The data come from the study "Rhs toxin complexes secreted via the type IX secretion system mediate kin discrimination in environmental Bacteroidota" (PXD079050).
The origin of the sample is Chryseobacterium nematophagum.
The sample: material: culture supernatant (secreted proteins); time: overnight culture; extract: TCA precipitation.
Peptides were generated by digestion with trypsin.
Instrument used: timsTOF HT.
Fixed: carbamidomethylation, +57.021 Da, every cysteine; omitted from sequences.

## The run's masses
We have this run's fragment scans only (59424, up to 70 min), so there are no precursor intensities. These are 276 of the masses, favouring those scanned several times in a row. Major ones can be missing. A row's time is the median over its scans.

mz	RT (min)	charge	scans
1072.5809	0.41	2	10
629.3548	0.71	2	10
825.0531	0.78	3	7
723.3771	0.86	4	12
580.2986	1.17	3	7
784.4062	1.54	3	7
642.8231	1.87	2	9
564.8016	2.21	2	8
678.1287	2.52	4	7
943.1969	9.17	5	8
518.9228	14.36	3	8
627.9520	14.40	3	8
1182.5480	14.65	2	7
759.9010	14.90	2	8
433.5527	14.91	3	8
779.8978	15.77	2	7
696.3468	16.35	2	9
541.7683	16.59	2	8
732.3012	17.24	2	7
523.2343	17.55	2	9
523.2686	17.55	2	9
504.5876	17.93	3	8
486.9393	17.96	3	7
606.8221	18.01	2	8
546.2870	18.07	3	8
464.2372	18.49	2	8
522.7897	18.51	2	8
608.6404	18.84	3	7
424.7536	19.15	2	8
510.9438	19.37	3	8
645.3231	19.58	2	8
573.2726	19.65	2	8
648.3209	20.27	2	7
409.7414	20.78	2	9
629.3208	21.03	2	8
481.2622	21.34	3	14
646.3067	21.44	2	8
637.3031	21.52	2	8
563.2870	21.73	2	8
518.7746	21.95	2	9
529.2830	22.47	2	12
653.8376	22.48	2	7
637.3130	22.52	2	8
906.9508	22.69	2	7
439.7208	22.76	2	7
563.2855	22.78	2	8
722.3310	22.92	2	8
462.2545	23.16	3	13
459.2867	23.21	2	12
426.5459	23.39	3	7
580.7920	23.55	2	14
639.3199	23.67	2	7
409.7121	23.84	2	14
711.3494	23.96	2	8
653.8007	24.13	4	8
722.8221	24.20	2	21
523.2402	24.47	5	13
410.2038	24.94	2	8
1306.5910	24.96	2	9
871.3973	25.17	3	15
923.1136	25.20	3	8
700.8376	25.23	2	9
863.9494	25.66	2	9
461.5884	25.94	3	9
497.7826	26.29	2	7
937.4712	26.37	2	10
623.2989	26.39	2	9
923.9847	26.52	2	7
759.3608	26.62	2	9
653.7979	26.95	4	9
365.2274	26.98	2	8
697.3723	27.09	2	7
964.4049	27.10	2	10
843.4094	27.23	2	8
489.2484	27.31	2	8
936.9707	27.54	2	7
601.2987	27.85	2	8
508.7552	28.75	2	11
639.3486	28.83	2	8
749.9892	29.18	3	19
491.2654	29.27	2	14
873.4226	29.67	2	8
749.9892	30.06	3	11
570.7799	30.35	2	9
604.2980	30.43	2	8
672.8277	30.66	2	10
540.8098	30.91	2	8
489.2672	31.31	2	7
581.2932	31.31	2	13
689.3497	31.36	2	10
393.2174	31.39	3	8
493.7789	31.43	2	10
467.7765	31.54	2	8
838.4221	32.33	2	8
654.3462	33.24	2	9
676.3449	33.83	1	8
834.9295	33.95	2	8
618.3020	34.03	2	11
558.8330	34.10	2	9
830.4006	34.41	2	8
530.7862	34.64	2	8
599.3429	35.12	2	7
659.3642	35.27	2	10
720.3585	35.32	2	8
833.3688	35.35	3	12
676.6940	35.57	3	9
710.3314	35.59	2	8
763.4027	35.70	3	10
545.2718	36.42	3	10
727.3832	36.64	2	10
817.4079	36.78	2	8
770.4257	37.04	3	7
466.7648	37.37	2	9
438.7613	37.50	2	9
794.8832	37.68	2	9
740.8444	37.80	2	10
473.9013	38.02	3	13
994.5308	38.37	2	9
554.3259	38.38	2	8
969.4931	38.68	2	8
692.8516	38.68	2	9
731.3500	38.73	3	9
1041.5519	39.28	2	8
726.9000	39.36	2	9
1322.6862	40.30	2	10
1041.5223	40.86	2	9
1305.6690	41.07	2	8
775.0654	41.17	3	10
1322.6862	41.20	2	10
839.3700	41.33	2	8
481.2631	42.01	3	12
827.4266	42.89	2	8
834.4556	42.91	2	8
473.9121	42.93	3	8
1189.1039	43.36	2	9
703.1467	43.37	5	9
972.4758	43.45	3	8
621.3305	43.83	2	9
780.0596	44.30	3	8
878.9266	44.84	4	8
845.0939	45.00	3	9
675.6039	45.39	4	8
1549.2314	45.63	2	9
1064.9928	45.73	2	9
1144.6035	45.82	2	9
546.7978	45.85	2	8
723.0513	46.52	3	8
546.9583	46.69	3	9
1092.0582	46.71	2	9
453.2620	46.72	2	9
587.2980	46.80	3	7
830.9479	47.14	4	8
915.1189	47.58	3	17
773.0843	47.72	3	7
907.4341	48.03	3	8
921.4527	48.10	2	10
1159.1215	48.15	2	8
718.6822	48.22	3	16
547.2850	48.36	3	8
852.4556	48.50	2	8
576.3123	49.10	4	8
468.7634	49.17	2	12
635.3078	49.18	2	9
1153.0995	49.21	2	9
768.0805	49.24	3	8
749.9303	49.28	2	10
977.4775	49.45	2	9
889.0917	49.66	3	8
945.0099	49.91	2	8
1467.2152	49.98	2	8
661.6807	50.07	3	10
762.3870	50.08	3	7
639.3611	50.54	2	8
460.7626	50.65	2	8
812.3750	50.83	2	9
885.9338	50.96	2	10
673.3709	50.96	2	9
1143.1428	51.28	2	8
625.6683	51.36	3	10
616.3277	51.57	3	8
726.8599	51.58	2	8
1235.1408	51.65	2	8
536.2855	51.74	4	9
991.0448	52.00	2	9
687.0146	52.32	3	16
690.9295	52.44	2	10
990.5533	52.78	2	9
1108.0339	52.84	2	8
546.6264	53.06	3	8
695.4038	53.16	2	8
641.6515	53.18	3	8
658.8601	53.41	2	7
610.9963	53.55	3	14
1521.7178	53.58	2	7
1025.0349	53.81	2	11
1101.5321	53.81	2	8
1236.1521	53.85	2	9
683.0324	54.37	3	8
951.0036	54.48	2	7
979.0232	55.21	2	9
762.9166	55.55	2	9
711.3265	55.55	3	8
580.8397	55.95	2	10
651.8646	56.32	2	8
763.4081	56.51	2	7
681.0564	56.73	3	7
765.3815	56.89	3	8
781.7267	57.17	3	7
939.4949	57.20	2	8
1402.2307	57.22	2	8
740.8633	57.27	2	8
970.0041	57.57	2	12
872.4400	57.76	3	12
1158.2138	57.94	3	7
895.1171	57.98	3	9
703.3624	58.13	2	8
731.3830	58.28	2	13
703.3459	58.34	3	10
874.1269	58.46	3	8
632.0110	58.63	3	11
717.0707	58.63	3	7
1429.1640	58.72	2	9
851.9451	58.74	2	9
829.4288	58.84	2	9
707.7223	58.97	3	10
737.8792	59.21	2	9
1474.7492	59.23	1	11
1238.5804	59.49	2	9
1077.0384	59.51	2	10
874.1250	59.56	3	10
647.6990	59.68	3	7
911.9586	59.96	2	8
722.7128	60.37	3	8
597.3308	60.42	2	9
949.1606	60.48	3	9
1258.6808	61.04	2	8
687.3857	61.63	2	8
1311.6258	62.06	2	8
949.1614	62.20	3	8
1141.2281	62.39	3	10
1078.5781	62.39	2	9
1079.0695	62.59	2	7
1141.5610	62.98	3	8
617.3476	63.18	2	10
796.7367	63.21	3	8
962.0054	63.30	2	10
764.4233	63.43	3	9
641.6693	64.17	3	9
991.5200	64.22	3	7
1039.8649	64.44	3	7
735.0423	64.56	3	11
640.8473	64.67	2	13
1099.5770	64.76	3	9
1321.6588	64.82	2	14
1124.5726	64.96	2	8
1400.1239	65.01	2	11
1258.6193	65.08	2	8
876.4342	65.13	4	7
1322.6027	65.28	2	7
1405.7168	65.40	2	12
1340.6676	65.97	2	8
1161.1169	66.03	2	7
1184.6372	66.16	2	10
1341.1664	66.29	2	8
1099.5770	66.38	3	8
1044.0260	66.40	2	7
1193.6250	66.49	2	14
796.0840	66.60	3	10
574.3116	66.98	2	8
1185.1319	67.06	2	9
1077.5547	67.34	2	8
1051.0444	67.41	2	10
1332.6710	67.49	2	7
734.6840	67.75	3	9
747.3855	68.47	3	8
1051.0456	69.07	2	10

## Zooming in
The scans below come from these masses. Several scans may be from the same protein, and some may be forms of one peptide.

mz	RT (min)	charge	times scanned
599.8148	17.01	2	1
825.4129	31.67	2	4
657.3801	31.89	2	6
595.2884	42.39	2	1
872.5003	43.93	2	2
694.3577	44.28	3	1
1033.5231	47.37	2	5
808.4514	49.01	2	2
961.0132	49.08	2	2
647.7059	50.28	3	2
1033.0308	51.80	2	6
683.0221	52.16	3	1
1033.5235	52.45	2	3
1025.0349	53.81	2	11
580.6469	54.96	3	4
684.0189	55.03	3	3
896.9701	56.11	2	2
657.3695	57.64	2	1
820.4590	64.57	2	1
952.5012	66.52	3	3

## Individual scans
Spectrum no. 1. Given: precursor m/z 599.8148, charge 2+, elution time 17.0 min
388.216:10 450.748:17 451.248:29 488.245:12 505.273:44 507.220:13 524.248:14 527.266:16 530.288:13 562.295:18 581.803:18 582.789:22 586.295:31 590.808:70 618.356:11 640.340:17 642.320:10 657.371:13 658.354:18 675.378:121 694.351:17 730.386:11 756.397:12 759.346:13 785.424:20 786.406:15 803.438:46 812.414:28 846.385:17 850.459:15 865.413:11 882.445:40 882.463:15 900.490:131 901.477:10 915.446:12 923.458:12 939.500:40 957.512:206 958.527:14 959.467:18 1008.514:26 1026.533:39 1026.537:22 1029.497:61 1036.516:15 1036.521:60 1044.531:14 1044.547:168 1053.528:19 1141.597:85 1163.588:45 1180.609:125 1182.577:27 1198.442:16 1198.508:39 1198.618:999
Peak assignments: none made
Candidate peptides: no reliable match

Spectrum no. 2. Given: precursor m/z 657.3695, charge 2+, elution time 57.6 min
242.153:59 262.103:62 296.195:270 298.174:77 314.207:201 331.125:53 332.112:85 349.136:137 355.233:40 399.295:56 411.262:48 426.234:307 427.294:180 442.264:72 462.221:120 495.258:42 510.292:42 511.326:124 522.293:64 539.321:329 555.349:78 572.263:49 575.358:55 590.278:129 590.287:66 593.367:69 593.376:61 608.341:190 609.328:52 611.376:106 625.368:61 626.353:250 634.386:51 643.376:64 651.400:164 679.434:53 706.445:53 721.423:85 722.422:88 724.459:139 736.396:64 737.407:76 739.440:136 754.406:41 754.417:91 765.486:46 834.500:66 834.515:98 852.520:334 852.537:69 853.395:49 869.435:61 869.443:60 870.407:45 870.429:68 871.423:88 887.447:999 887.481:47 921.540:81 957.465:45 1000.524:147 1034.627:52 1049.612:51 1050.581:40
Peak assignments: 262.103 = y2; 296.195 = b3-18; 298.174 = internal LPS; 314.207 = b3; 331.125 = y3-18; 332.112 = y3-17; 349.136 = y3; 355.233 = internal LQL; 399.295 = a4; 411.262 = internal SILP; 426.234 = internal PSLQ; 427.294 = b4; 442.264 = internal SLQL; 462.221 = y4; 539.321 = internal PSLQL; 572.263 = y5-18; 590.278 = y5; 593.367 = b6-18; 611.376 = b6; 626.353 = internal PSLQLS; 706.445 = b7-18; 724.459 = b7; 834.515 = b8-18; 852.520 = b8; 869.435 = y8-18; 870.429 = y8-17; 887.447 = y8; 1000.524 = y9; 1034.627 = b10-18
Candidate peptides: {"ISILPSLQLSQD": "near certain"}

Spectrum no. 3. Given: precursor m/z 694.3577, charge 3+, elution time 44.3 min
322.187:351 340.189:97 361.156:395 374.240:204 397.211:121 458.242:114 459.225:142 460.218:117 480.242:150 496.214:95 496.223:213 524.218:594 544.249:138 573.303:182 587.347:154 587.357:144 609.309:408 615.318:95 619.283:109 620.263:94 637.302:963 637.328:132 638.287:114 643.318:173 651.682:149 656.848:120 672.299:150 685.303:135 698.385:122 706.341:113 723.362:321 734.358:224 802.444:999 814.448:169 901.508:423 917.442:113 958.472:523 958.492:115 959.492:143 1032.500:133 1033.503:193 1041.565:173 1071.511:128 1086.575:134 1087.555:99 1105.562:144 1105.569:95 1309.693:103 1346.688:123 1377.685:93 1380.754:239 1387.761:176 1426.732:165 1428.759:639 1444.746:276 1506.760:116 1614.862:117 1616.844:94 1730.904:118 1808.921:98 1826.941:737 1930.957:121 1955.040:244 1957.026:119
Peak assignments: 340.189 = internal PIE; 361.156 = b3; 374.240 = y3; 397.211 = internal PIEG; 460.218 = b4-64; 496.223 = a4; 524.218 = b4; 573.303 = b5-64; 587.347 = y5; 609.309 = a5; 637.302 = b5; 698.385 = y6-17; 734.358 = b6; 802.444 = y7; 901.508 = y8; 958.472 = b8-18; 958.492 = y17-18^2; 1033.503 = b9; 1041.565 = y10-64; 1087.555 = y10-18; 1105.569 = y10; 1380.754 = y13-64; 1426.732 = y13-18; 1444.746 = y13
Candidate peptides: {"M(+15.99)VNYIPIEGM(+15.99)VSQNVLNK": "near certain"}

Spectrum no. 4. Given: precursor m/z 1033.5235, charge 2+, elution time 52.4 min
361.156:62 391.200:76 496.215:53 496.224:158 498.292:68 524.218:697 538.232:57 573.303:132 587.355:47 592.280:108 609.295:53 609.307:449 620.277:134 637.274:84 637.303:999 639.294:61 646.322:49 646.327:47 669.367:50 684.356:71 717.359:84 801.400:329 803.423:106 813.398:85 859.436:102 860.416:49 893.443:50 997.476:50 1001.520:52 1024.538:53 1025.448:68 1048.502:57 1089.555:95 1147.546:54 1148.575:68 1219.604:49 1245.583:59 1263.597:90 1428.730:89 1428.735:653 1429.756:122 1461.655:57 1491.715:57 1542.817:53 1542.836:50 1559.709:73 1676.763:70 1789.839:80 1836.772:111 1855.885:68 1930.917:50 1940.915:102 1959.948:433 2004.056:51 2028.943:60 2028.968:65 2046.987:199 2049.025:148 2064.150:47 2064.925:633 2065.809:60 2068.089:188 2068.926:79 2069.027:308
Relative to scan 3, the neutral mass is about 15.02 Da lighter. The peaks in common include that scan's b3, b4, b5 and y5. Shifted by that mass: that scan's y13 to 1429.756.
Peak assignments: 361.156 = b3; 391.200 = internal NYI; 496.224 = a4; 524.218 = b4; 573.303 = b5-64; 587.355 = y5; 609.307 = a5; 620.277 = b5-17; 637.303 = b5; 803.423 = y7; 1001.520 = parent-64^2; 1219.604 = y11; 1245.583 = b11-18; 1263.597 = b11; 1429.756 = y13; 1461.655 = b13-18; 1542.817 = y14
Candidate peptides: {"M(+15.99)VNYIPIEGMVSQ(+0.98)NVLNK": "toss-up"}

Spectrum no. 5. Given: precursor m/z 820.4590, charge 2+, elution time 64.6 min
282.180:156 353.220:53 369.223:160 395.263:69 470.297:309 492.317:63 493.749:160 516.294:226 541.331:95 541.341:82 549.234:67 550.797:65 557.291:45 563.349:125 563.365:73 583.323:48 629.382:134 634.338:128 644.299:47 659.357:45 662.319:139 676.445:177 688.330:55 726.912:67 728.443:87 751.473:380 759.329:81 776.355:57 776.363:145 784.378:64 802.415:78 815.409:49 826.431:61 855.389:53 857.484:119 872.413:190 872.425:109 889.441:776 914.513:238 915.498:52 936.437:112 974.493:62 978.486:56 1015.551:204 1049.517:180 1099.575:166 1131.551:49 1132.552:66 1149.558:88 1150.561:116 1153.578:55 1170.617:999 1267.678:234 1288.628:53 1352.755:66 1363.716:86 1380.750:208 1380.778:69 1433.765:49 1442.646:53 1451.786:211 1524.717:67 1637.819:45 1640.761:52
Peak assignments: 282.180 = internal PIA; 353.220 = internal APIA; 395.263 = internal IPIA; 470.297 = y5; 492.317 = internal PIAPI; 541.331 = y6; 549.234 = b5; 644.299 = b6-18; 662.319 = b6; 751.473 = y8; 759.329 = b7-17; 776.355 = b7; 872.413 = b8-17; 889.441 = b8; 1099.575 = b10; 1153.578 = b11-17; 1170.617 = b11; 1267.678 = b12; 1352.755 = a13; 1363.716 = b13-17; 1380.750 = b13; 1433.765 = b14-18; 1451.786 = b14
Candidate peptides: {"SPSNYLNIPIAPIAIG": "near certain"}

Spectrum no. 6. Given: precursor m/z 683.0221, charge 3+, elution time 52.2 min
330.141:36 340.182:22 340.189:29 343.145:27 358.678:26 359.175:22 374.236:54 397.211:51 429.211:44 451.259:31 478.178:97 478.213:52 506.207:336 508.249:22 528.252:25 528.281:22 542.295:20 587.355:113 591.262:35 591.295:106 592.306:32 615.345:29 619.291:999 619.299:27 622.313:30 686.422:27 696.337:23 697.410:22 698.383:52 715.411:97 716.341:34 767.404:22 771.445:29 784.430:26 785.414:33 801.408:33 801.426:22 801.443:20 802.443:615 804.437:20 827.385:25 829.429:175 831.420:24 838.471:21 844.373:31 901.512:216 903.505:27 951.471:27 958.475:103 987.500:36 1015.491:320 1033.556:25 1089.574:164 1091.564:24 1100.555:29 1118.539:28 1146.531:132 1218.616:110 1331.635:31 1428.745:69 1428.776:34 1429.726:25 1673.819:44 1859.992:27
Peak assignments: none made
Candidate peptides: unknown

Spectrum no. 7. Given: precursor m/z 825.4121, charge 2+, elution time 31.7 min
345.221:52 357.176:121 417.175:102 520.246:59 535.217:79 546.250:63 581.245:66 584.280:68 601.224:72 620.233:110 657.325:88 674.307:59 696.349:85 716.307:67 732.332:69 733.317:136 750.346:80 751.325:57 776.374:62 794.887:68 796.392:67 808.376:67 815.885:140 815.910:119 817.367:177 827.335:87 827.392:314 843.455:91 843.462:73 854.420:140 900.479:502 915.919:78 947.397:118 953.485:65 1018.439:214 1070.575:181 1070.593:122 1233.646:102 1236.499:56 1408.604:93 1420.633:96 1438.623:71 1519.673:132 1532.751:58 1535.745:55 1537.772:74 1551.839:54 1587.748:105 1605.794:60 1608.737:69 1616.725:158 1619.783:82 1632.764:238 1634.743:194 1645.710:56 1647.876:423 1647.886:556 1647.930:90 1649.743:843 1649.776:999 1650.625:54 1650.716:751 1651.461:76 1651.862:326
Peak assignments: 417.175 = b5; 620.233 = b7-17; 732.332 = b8-18; 733.317 = b8-17; 750.346 = b8; 843.455 = y8; 900.479 = y9; 1070.593 = y11; 1233.646 = y12
Candidate peptides: {"SAGNSYGIGPTSNSLPK": "very likely"}

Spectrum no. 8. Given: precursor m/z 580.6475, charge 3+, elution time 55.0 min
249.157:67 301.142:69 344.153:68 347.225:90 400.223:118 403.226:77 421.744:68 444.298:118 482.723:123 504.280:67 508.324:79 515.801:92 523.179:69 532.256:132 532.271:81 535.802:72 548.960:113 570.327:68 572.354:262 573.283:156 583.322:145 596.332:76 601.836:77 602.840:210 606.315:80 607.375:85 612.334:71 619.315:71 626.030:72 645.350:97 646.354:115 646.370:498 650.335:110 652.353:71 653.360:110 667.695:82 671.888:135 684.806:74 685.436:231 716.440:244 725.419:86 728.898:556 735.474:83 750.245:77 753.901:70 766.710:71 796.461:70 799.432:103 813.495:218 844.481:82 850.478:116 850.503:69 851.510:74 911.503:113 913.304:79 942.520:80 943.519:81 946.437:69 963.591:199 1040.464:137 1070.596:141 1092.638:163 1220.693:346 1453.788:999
Peak assignments: none made
Candidate peptides: no peptide assigned

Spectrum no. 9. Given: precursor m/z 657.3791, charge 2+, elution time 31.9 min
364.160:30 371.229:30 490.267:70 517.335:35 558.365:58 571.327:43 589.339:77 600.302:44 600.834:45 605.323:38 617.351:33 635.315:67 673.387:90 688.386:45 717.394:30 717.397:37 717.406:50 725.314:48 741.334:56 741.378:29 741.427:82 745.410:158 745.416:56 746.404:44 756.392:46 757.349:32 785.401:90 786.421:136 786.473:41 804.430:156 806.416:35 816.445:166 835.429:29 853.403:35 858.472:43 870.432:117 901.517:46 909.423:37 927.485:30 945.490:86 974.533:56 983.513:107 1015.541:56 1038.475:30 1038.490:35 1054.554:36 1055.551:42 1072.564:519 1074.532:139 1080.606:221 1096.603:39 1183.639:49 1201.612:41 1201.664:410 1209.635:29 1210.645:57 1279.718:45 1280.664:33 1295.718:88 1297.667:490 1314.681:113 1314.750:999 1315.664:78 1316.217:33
Peak assignments: 558.365 = y5; 600.834 = y11^2; 673.387 = y6; 756.392 = b7; 786.473 = y7; 853.403 = b8-17; 870.432 = b8; 983.513 = b9; 1015.541 = y9; 1054.554 = y10-18; 1055.551 = y10-18 13C; 1072.564 = y10; 1096.603 = b10; 1183.639 = y11-17
Candidate peptides: {"IKGDNIDNILAK": "near certain"}
Probably co-isolated: QLEEAGAEVELK (2+, m/z 658.34): 617.351 = y5; 688.386 = y6; 745.410 = y7; 816.445 = y8; 945.490 = y9; 1074.532 = y10

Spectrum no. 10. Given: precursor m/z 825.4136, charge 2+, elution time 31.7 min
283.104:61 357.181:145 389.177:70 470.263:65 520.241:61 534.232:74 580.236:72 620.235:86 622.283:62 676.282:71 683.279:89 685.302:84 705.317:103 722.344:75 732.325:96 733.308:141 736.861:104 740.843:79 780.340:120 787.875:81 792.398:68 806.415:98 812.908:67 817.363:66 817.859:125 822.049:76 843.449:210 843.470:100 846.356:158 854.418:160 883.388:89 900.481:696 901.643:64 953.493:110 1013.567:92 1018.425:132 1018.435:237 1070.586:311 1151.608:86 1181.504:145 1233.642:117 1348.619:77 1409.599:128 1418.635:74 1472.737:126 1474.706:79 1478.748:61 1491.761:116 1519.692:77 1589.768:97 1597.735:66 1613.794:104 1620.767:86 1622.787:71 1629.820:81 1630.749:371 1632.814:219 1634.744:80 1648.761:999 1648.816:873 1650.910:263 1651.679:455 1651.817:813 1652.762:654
The same precursor as scan 7 and at about the same time. Shared peaks include that scan's y8, y9, y11 and y12.
Peak assignments: 580.236 = b6; 620.235 = b7-17; 732.325 = b8-18; 733.308 = b8-17; 843.449 = y8; 900.481 = y9; 1013.567 = y10; 1070.586 = y11; 1233.642 = y12; 1474.706 = y15-17; 1491.761 = y15
Candidate peptides: {"SAGNSYGIGPTSNSLPK": "very likely"}

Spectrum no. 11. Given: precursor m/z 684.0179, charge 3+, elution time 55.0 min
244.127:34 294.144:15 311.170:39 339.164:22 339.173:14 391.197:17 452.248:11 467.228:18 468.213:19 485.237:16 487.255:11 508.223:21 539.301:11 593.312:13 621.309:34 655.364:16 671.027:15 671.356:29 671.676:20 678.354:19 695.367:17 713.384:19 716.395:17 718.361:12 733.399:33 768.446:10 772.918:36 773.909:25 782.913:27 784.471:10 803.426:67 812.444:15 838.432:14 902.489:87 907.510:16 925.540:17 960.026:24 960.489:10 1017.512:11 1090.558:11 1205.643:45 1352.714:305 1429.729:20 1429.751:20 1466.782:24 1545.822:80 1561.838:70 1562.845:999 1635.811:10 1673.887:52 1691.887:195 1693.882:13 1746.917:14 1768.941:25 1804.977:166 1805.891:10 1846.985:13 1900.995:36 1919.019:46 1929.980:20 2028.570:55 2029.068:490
Peak assignments: 244.127 = y2-17; 508.223 = b4; 593.312 = a5; 621.309 = b5; 716.395 = y6; 718.361 = b6; 803.426 = y7; 902.489 = y8; 960.489 = b8; 1017.512 = b9; 1090.558 = y10; 1429.729 = y13; 1900.995 = y17-18
Candidate peptides: {"MVNYIPIEGMVSQ(+0.98)NVLNK": "long shot", "MVNYIPIEGMVSQN(+0.98)VLNK": "long shot", "MVNYIPIEGMVSQNVLN(+0.98)K": "long shot"}
The fragments leave the site open.

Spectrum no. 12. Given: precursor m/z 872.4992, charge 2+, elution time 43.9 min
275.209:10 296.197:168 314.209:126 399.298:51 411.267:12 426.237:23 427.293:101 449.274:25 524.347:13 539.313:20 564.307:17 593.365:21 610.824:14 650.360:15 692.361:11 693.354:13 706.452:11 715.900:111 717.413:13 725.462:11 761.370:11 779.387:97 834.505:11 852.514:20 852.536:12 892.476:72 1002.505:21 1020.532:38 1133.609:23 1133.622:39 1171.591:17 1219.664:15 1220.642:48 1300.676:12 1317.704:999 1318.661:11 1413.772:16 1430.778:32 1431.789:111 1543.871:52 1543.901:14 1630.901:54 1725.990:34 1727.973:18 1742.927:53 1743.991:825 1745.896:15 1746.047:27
Against scan 2, the neutral mass is about 430.26 Da heavier. Shared peaks include that scan's b3, b4 and b8. Shifted by that mass: that scan's y2 to 692.361 (y6 here), y3 to 779.387 (y7 here), y4 to 892.476 (y8 here), y5 to 1020.532 (y9 here), y8 to 1317.704 (y12 here).
Peak assignments: 275.209 = y2; 296.197 = b3-18; 314.209 = b3; 399.298 = a4; 426.237 = internal PSLQ; 427.293 = b4; 449.274 = y4; 524.347 = b5; 564.307 = y5; 593.365 = b6-18; 610.824 = y11^2; 650.360 = y12-18^2; 692.361 = y6; 706.452 = b7-18; 715.900 = y13^2; 761.370 = y7-18; 779.387 = y7; 834.505 = b8-18; 852.514 = b8; 892.476 = y8; 1020.532 = y9; 1133.622 = y10; 1220.642 = y11; 1300.676 = y12-17; 1317.704 = y12; 1413.772 = y13-17; 1430.778 = y13; 1543.871 = y14; 1630.901 = y15; 1743.991 = parent
Candidate peptides: {"ISILPSLQLSQDSSKK": "near certain"}

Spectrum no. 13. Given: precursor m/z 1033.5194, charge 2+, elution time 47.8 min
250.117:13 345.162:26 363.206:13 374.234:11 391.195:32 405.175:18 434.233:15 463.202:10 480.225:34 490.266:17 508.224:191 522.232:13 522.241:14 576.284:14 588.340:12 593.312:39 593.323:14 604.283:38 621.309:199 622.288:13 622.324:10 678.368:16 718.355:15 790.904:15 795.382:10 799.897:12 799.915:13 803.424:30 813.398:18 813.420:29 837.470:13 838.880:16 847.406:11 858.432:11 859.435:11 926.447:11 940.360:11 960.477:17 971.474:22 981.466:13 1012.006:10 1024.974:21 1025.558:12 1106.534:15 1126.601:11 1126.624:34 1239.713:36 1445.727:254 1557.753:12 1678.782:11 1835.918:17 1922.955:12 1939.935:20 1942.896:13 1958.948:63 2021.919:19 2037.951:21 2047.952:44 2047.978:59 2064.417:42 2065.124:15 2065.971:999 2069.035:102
Peak assignments: 345.162 = b3; 374.234 = y3; 391.195 = internal NYI; 480.225 = a4; 490.266 = internal VNYI; 508.224 = b4; 588.340 = y5; 593.312 = a5; 604.283 = b5-17; 621.309 = b5; 718.355 = b6; 803.424 = y7; 813.420 = b7-18; 960.477 = b8; 1106.534 = y10; 1445.727 = y13; 1835.918 = y16
Candidate peptides: {"MVNYIPIEGM(+15.99)VSQN(+0.98)VLNK": "likely", "MVNYIPIEGM(+15.99)VSQ(+0.98)NVLNK": "long shot", "MVNYIPIEGM(+15.99)VSQNVLN(+0.98)K": "long shot"}
The fragments leave the site open.

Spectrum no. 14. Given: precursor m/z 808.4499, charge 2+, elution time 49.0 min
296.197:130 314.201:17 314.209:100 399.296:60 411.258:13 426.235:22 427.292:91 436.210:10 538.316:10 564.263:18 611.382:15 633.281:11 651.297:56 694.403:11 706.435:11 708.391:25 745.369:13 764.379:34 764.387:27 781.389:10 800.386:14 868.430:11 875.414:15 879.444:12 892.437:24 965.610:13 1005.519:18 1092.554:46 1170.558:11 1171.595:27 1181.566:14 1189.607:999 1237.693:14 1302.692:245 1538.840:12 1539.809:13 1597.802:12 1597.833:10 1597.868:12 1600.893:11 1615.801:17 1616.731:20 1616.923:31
Compared with scan 12, this peptide measures about 128.10 Da lighter. Shared peaks include scan 12's b3 and b4. Moved by the same mass: scan 12's y6 to 564.263 (y5 here), y7 to 651.297 (y6 here), y8 to 764.379 (y7 here), y9 to 892.437 (y8 here), y10 to 1005.519 (y9 here).
Peak assignments: 296.197 = b3-18; 314.209 = b3; 399.296 = a4; 411.258 = internal SILP; 426.235 = internal PSLQ; 427.292 = b4; 564.263 = y5; 611.382 = b6; 633.281 = y6-18; 651.297 = y6; 708.391 = y13^2; 764.379 = y7; 875.414 = y8-17; 892.437 = y8; 965.610 = b9; 1005.519 = y9; 1092.554 = y10; 1171.595 = y11-18; 1189.607 = y11; 1302.692 = y12
Candidate peptides: {"ISILPSLQLSQDSSK": "near certain"}

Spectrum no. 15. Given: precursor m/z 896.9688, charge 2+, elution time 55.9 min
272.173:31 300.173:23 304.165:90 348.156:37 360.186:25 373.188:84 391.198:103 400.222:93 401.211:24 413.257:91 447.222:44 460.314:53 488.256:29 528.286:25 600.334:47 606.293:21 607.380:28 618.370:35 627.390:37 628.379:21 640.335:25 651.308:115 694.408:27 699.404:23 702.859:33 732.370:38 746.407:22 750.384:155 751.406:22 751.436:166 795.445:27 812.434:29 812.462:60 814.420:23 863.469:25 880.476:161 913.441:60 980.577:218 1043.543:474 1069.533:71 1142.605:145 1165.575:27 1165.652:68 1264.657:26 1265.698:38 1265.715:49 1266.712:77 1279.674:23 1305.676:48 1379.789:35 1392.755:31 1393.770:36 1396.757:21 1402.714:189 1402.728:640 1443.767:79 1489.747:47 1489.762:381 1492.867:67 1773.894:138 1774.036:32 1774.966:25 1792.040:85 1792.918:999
Peak assignments: 304.165 = b3; 348.156 = internal SPY; 373.188 = b4-18; 391.198 = b4; 447.222 = internal VSPY; 460.314 = y4; 488.256 = b5; 607.380 = y5; 651.308 = b6; 694.408 = y6; 732.370 = b7-18; 750.384 = b7; 751.436 = y7; 814.420 = y15-18^2; 880.476 = y8; 913.441 = b8; 1043.543 = y9; 1142.605 = y10; 1305.676 = y11; 1402.728 = y12; 1489.762 = y13; 1792.918 = parent
Candidate peptides: {"FGVSPYVYEGSFSLLK": "near certain"}

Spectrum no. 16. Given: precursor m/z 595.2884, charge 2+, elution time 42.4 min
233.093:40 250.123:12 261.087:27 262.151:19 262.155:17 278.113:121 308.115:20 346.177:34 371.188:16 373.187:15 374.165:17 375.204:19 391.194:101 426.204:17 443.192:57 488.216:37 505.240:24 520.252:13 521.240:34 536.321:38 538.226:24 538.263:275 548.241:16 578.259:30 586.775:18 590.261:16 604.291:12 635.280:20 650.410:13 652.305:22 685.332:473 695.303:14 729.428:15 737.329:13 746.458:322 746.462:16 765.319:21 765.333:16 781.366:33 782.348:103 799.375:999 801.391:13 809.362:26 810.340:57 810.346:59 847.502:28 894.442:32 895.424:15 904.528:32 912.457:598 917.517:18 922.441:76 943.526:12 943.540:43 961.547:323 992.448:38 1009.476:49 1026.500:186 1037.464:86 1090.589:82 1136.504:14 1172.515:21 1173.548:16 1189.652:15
Peak assignments: 261.087 = b2-17; 262.151 = y2; 278.113 = b2; 373.187 = b3-18; 375.204 = internal INF; 391.194 = b3; 488.216 = b4-17; 505.240 = b4; 520.252 = y4-18; 521.240 = y4-17; 538.226 = internal NFFE; 538.263 = y4; 586.775 = parent-17^2; 635.280 = b5-17; 652.305 = b5; 685.332 = y5; 781.366 = b6-18; 782.348 = b6-17; 799.375 = b6; 894.442 = y7-18; 895.424 = y7-17; 912.457 = y7; 1009.476 = y8-17; 1026.500 = y8
Candidate peptides: {"YNINFFESR": "near certain"}

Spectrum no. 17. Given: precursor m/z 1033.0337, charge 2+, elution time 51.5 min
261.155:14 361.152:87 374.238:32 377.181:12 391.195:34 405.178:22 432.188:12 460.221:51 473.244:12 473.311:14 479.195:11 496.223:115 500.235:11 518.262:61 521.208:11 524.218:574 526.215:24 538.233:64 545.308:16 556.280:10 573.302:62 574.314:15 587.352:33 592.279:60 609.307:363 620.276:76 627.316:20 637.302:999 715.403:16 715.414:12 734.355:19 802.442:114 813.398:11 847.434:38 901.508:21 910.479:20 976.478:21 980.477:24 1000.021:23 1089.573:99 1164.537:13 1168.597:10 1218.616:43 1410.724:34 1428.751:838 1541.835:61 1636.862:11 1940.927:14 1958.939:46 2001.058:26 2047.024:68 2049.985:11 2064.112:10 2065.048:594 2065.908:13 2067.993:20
Compared with scan 3, this peptide measures about 16.00 Da lighter. Shared peaks include that scan's b3, b4, b5, b6, y3, y5, y7 and y8. Moved by the same mass: that scan's y10 to 1089.573, y13 to 1428.751.
Peak assignments: 261.155 = y2; 361.152 = b3; 374.238 = y3; 377.181 = internal VNY; 391.195 = internal NYI; 460.221 = b4-64; 473.311 = y4; 496.223 = a4; 524.218 = b4; 573.302 = b5-64; 587.352 = y5; 609.307 = a5; 620.276 = b5-17; 627.316 = internal PIEGMV; 637.302 = b5; 715.414 = y6; 734.355 = b6; 802.442 = y7; 847.434 = b7; 901.508 = y8; 976.478 = b8; 1089.573 = y10; 1164.537 = b10; 1218.616 = y11; 1428.751 = y13; 1541.835 = y14; 2065.048 = parent
Candidate peptides: {"M(+15.99)VNYIPIEGMVSQNVLNK": "near certain"}

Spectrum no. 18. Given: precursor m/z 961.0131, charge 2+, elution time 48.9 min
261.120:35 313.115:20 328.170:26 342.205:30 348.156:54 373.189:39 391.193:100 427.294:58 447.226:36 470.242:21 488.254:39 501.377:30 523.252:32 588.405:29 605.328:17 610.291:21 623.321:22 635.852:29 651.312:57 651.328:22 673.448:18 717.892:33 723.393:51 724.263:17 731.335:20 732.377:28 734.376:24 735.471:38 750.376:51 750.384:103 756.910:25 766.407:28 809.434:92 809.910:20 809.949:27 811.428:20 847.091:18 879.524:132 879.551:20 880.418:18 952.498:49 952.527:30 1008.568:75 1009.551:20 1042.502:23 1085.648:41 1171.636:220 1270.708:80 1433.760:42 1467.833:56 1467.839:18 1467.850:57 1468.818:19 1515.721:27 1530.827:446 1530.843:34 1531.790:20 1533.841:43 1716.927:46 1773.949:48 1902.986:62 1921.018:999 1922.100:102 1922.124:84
Against scan 15, this peptide measures about 128.09 Da heavier. Shared peaks include scan 15's b4, b5, b6 and b7. Moved by the same mass: scan 15's y4 to 588.405 (y5 here), y5 to 735.471 (y6 here), y7 to 879.524 (y8 here), y8 to 1008.568 (y9 here), y9 to 1171.636 (y10 here).
Peak assignments: 348.156 = internal SPY; 373.189 = b4-18; 391.193 = b4; 447.226 = internal VSPY; 470.242 = b5-18; 488.254 = b5; 501.377 = y4; 523.252 = internal PYVY; 588.405 = y5; 623.321 = a6; 635.852 = y11^2; 651.312 = b6; 732.377 = b7-18; 735.471 = y6; 750.384 = b7; 756.910 = y13-18^2; 809.434 = y14^2; 879.524 = y8; 952.498 = parent-17^2; 1008.568 = y9; 1042.502 = b9; 1171.636 = y10; 1270.708 = y11; 1433.760 = y12; 1515.721 = b14-18; 1530.827 = y13; 1716.927 = y15; 1773.949 = y16; 1921.018 = parent
Candidate peptides: {"FGVSPYVYEGSFSLLKK": "near certain"}

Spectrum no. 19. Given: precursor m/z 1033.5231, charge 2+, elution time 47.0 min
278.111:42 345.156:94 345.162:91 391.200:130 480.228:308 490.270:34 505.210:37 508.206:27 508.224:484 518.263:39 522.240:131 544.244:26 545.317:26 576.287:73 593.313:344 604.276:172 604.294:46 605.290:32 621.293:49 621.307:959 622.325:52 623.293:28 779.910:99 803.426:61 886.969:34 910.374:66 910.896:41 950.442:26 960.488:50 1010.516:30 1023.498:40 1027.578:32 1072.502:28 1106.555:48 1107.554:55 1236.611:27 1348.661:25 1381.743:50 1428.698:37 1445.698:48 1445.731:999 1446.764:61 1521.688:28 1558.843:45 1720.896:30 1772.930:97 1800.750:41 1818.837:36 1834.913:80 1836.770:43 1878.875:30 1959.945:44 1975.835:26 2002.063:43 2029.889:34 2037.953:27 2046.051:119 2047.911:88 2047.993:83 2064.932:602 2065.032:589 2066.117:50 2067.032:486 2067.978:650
Peak assignments: none made
Candidate peptides: unassigned

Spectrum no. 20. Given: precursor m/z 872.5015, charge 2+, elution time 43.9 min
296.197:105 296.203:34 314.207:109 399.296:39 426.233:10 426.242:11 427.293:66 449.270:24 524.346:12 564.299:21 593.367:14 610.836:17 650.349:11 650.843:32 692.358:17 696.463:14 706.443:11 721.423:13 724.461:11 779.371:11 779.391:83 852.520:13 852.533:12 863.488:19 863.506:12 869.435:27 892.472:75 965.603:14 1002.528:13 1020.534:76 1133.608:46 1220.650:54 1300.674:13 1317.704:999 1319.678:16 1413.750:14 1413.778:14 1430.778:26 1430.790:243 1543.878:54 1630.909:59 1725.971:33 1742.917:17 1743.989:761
The same precursor as scan 12 and at about the same time. Shared peaks include that scan's y8, y9, y10, y11, y12, y13, y14 and y15.
Peak assignments: 296.197 = b3-18; 314.207 = b3; 399.296 = a4; 426.233 = internal PSLQ; 427.293 = b4; 449.270 = y4; 524.346 = b5; 564.299 = y5; 593.367 = b6-18; 650.349 = y12-18^2; 650.843 = y12-17^2; 692.358 = y6; 696.463 = a7; 724.461 = b7; 779.391 = y7; 852.520 = b8; 863.488 = parent-18^2; 892.472 = y8; 965.603 = b9; 1002.528 = y9-18; 1020.534 = y9; 1133.608 = y10; 1220.650 = y11; 1300.674 = y12-17; 1317.704 = y12; 1413.750 = y13-17; 1430.790 = y13; 1543.878 = y14; 1630.909 = y15; 1743.989 = parent
Candidate peptides: {"ISILPSLQLSQDSSKK": "near certain"}

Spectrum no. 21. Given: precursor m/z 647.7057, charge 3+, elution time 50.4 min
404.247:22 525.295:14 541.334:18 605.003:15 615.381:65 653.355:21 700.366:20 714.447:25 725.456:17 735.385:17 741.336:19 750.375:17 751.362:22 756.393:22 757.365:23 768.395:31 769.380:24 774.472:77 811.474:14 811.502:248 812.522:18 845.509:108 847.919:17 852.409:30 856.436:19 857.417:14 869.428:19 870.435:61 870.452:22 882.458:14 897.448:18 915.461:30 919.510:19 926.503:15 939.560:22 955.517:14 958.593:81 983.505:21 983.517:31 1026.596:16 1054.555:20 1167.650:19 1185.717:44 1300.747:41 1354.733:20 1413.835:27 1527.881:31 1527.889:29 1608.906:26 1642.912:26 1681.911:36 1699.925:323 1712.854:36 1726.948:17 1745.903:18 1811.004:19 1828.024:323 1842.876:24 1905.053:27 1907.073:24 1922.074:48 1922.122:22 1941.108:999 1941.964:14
Against scan 9, this peptide measures about 627.35 Da heavier. Shared peaks include that scan's b7, b8 and b9. Shifted by that mass: that scan's y5 to 1185.717 (y11 here), y6 to 1300.747 (y12 here), y7 to 1413.835 (y13 here), y9 to 1642.912 (y15 here), y10 to 1699.925 (y16 here).
Peak assignments: 404.247 = y4; 756.393 = b7; 774.472 = y7; 845.509 = y8; 870.435 = b8; 955.517 = a9; 958.593 = y9; 983.517 = b9; 1167.650 = b11; 1185.717 = y11; 1300.747 = y12; 1413.835 = y13; 1527.881 = y14; 1608.906 = b15; 1642.912 = y15; 1681.911 = y16-18; 1699.925 = y16; 1811.004 = y17-17; 1828.024 = y17; 1941.108 = parent
Candidate peptides: {"IKGDNIDNILAKIEAVSK": "near certain"}
Probably co-isolated: NTPIVENFSQPVVVRLE (3+, m/z 647.69): 615.381 = y5; 768.395 = b7; 811.502 = y7; 915.461 = b8; 939.560 = y8; 1026.596 = y9

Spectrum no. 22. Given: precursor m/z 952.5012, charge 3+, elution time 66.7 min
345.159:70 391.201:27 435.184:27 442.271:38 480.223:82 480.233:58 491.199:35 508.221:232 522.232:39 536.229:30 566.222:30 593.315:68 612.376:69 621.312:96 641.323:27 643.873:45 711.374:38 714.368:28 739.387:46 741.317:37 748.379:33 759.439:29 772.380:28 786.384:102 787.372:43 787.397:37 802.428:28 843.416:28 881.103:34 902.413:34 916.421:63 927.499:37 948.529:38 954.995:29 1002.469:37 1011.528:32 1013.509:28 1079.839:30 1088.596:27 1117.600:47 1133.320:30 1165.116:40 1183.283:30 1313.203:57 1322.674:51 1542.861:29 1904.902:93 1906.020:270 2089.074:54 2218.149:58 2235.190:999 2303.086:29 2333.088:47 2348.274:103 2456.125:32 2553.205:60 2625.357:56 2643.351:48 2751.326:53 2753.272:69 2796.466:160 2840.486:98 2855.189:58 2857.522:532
Peak assignments: 345.159 = b3; 391.201 = internal NYI; 442.271 = y4-18; 491.199 = b4-17; 508.221 = b4; 593.315 = a5; 621.312 = b5; 711.374 = y6; 1313.203 = y23^2; 2218.149 = y20-17; 2235.190 = y20; 2348.274 = y21; 2625.357 = y23
Candidate peptides: {"MVNYIPIEGMVSQ(+0.98)NVLNKIHNIEAK": "long shot", "MVNYIPIEGMVSQN(+0.98)VLNKIHNIEAK": "long shot", "MVNYIPIEGMVSQNVLN(+0.98)KIHNIEAK": "long shot"}
The fragments leave the site open.

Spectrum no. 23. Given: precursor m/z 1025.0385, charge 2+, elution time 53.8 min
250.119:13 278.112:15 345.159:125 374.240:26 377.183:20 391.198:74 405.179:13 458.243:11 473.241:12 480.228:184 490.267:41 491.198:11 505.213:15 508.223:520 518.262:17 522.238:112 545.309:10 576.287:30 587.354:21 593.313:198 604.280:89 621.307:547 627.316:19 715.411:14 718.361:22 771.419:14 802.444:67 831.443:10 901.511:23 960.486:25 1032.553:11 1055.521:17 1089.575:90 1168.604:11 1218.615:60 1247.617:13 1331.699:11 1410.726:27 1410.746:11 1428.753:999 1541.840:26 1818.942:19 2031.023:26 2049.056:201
Against scan 17, the neutral mass is about 15.99 Da lighter. Shared peaks include scan 17's y5, y6, y7, y8, y10, y11, y13 and y14. Shifted by that mass: that scan's b3 to 345.159, b4 to 508.223, b5 to 621.307, b6 to 718.361, b7 to 831.443.
Peak assignments: 250.119 = internal NY-28; 278.112 = internal NY; 345.159 = b3; 374.240 = y3; 377.183 = internal VNY; 391.198 = internal NYI; 480.228 = a4; 490.267 = internal VNYI; 491.198 = b4-17; 508.223 = b4; 587.354 = y5; 593.313 = a5; 604.280 = b5-17; 621.307 = b5; 627.316 = internal PIEGMV; 715.411 = y6; 718.361 = b6; 771.419 = y14^2; 802.444 = y7; 831.443 = b7; 901.511 = y8; 960.486 = b8; 1032.553 = y9; 1089.575 = y10; 1218.615 = y11; 1247.617 = b11; 1331.699 = y12; 1410.746 = y13-18; 1428.753 = y13; 1541.840 = y14; 1818.942 = y16; 2049.056 = parent
Candidate peptides: {"MVNYIPIEGMVSQNVLNK": "near certain"}

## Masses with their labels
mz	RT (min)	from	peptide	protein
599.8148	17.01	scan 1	unassigned	-
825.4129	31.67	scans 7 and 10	SAGNSYGIGPTSNSLPK	T9SS C-terminal target domain-containing protein (A0A3M7L785)
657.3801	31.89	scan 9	IKGDNIDNILAK	DUF4403 family protein (A0A3M7LI18)
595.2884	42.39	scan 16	YNINFFESR	DUF4403 family protein (A0A3M7LI18)
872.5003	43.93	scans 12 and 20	ISILPSLQLSQDSSKK	DUF4403 family protein (A0A3M7LI18)
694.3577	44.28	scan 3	M(+15.99)VNYIPIEGM(+15.99)VSQNVLNK	DUF4403 family protein (A0A3M7LI18)
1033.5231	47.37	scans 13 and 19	MVNYIPIEGM(+15.99)VSQN(+0.98)VLNK (site uncertain)	DUF4403 family protein (A0A3M7LI18)
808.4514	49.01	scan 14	ISILPSLQLSQDSSK	DUF4403 family protein (A0A3M7LI18)
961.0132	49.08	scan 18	FGVSPYVYEGSFSLLKK	DUF4403 family protein (A0A3M7LI18)
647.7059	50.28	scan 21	IKGDNIDNILAKIEAVSK	DUF4403 family protein (A0A3M7LI18)
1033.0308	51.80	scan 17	M(+15.99)VNYIPIEGMVSQNVLNK	DUF4403 family protein (A0A3M7LI18)
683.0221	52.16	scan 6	unassigned	-
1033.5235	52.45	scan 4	M(+15.99)VNYIPIEGMVSQ(+0.98)NVLNK (uncertain)	DUF4403 family protein (A0A3M7LI18), if the peptide is right
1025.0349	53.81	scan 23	MVNYIPIEGMVSQNVLNK	DUF4403 family protein (A0A3M7LI18)
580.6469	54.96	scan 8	unassigned	-
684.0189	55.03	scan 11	MVNYIPIEGMVSQ(+0.98)NVLNK (site uncertain)	DUF4403 family protein (A0A3M7LI18)
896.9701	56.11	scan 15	FGVSPYVYEGSFSLLK	DUF4403 family protein (A0A3M7LI18)
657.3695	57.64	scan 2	ISILPSLQLSQD	DUF4403 family protein (A0A3M7LI18)
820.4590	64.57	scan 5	SPSNYLNIPIAPIAIG	DUF4403 family protein (A0A3M7LI18)
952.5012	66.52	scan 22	MVNYIPIEGMVSQ(+0.98)NVLNKIHNIEAK (only a guess)	DUF4403 family protein (A0A3M7LI18), if the peptide is right

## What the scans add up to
- Scans 2, 3, 5, 9, 11, 12, 13, 14, 15, 16, 17, 18, 20, 21 and 23: 10 peptides of DUF4403 family protein (D1632_02545, A0A3M7LI18). These scans cover residues 109-126, 167-184, 237-245, 275-290, 384-399 and 416-432 of its 443 residues. Scans 4 and 22 may belong here too.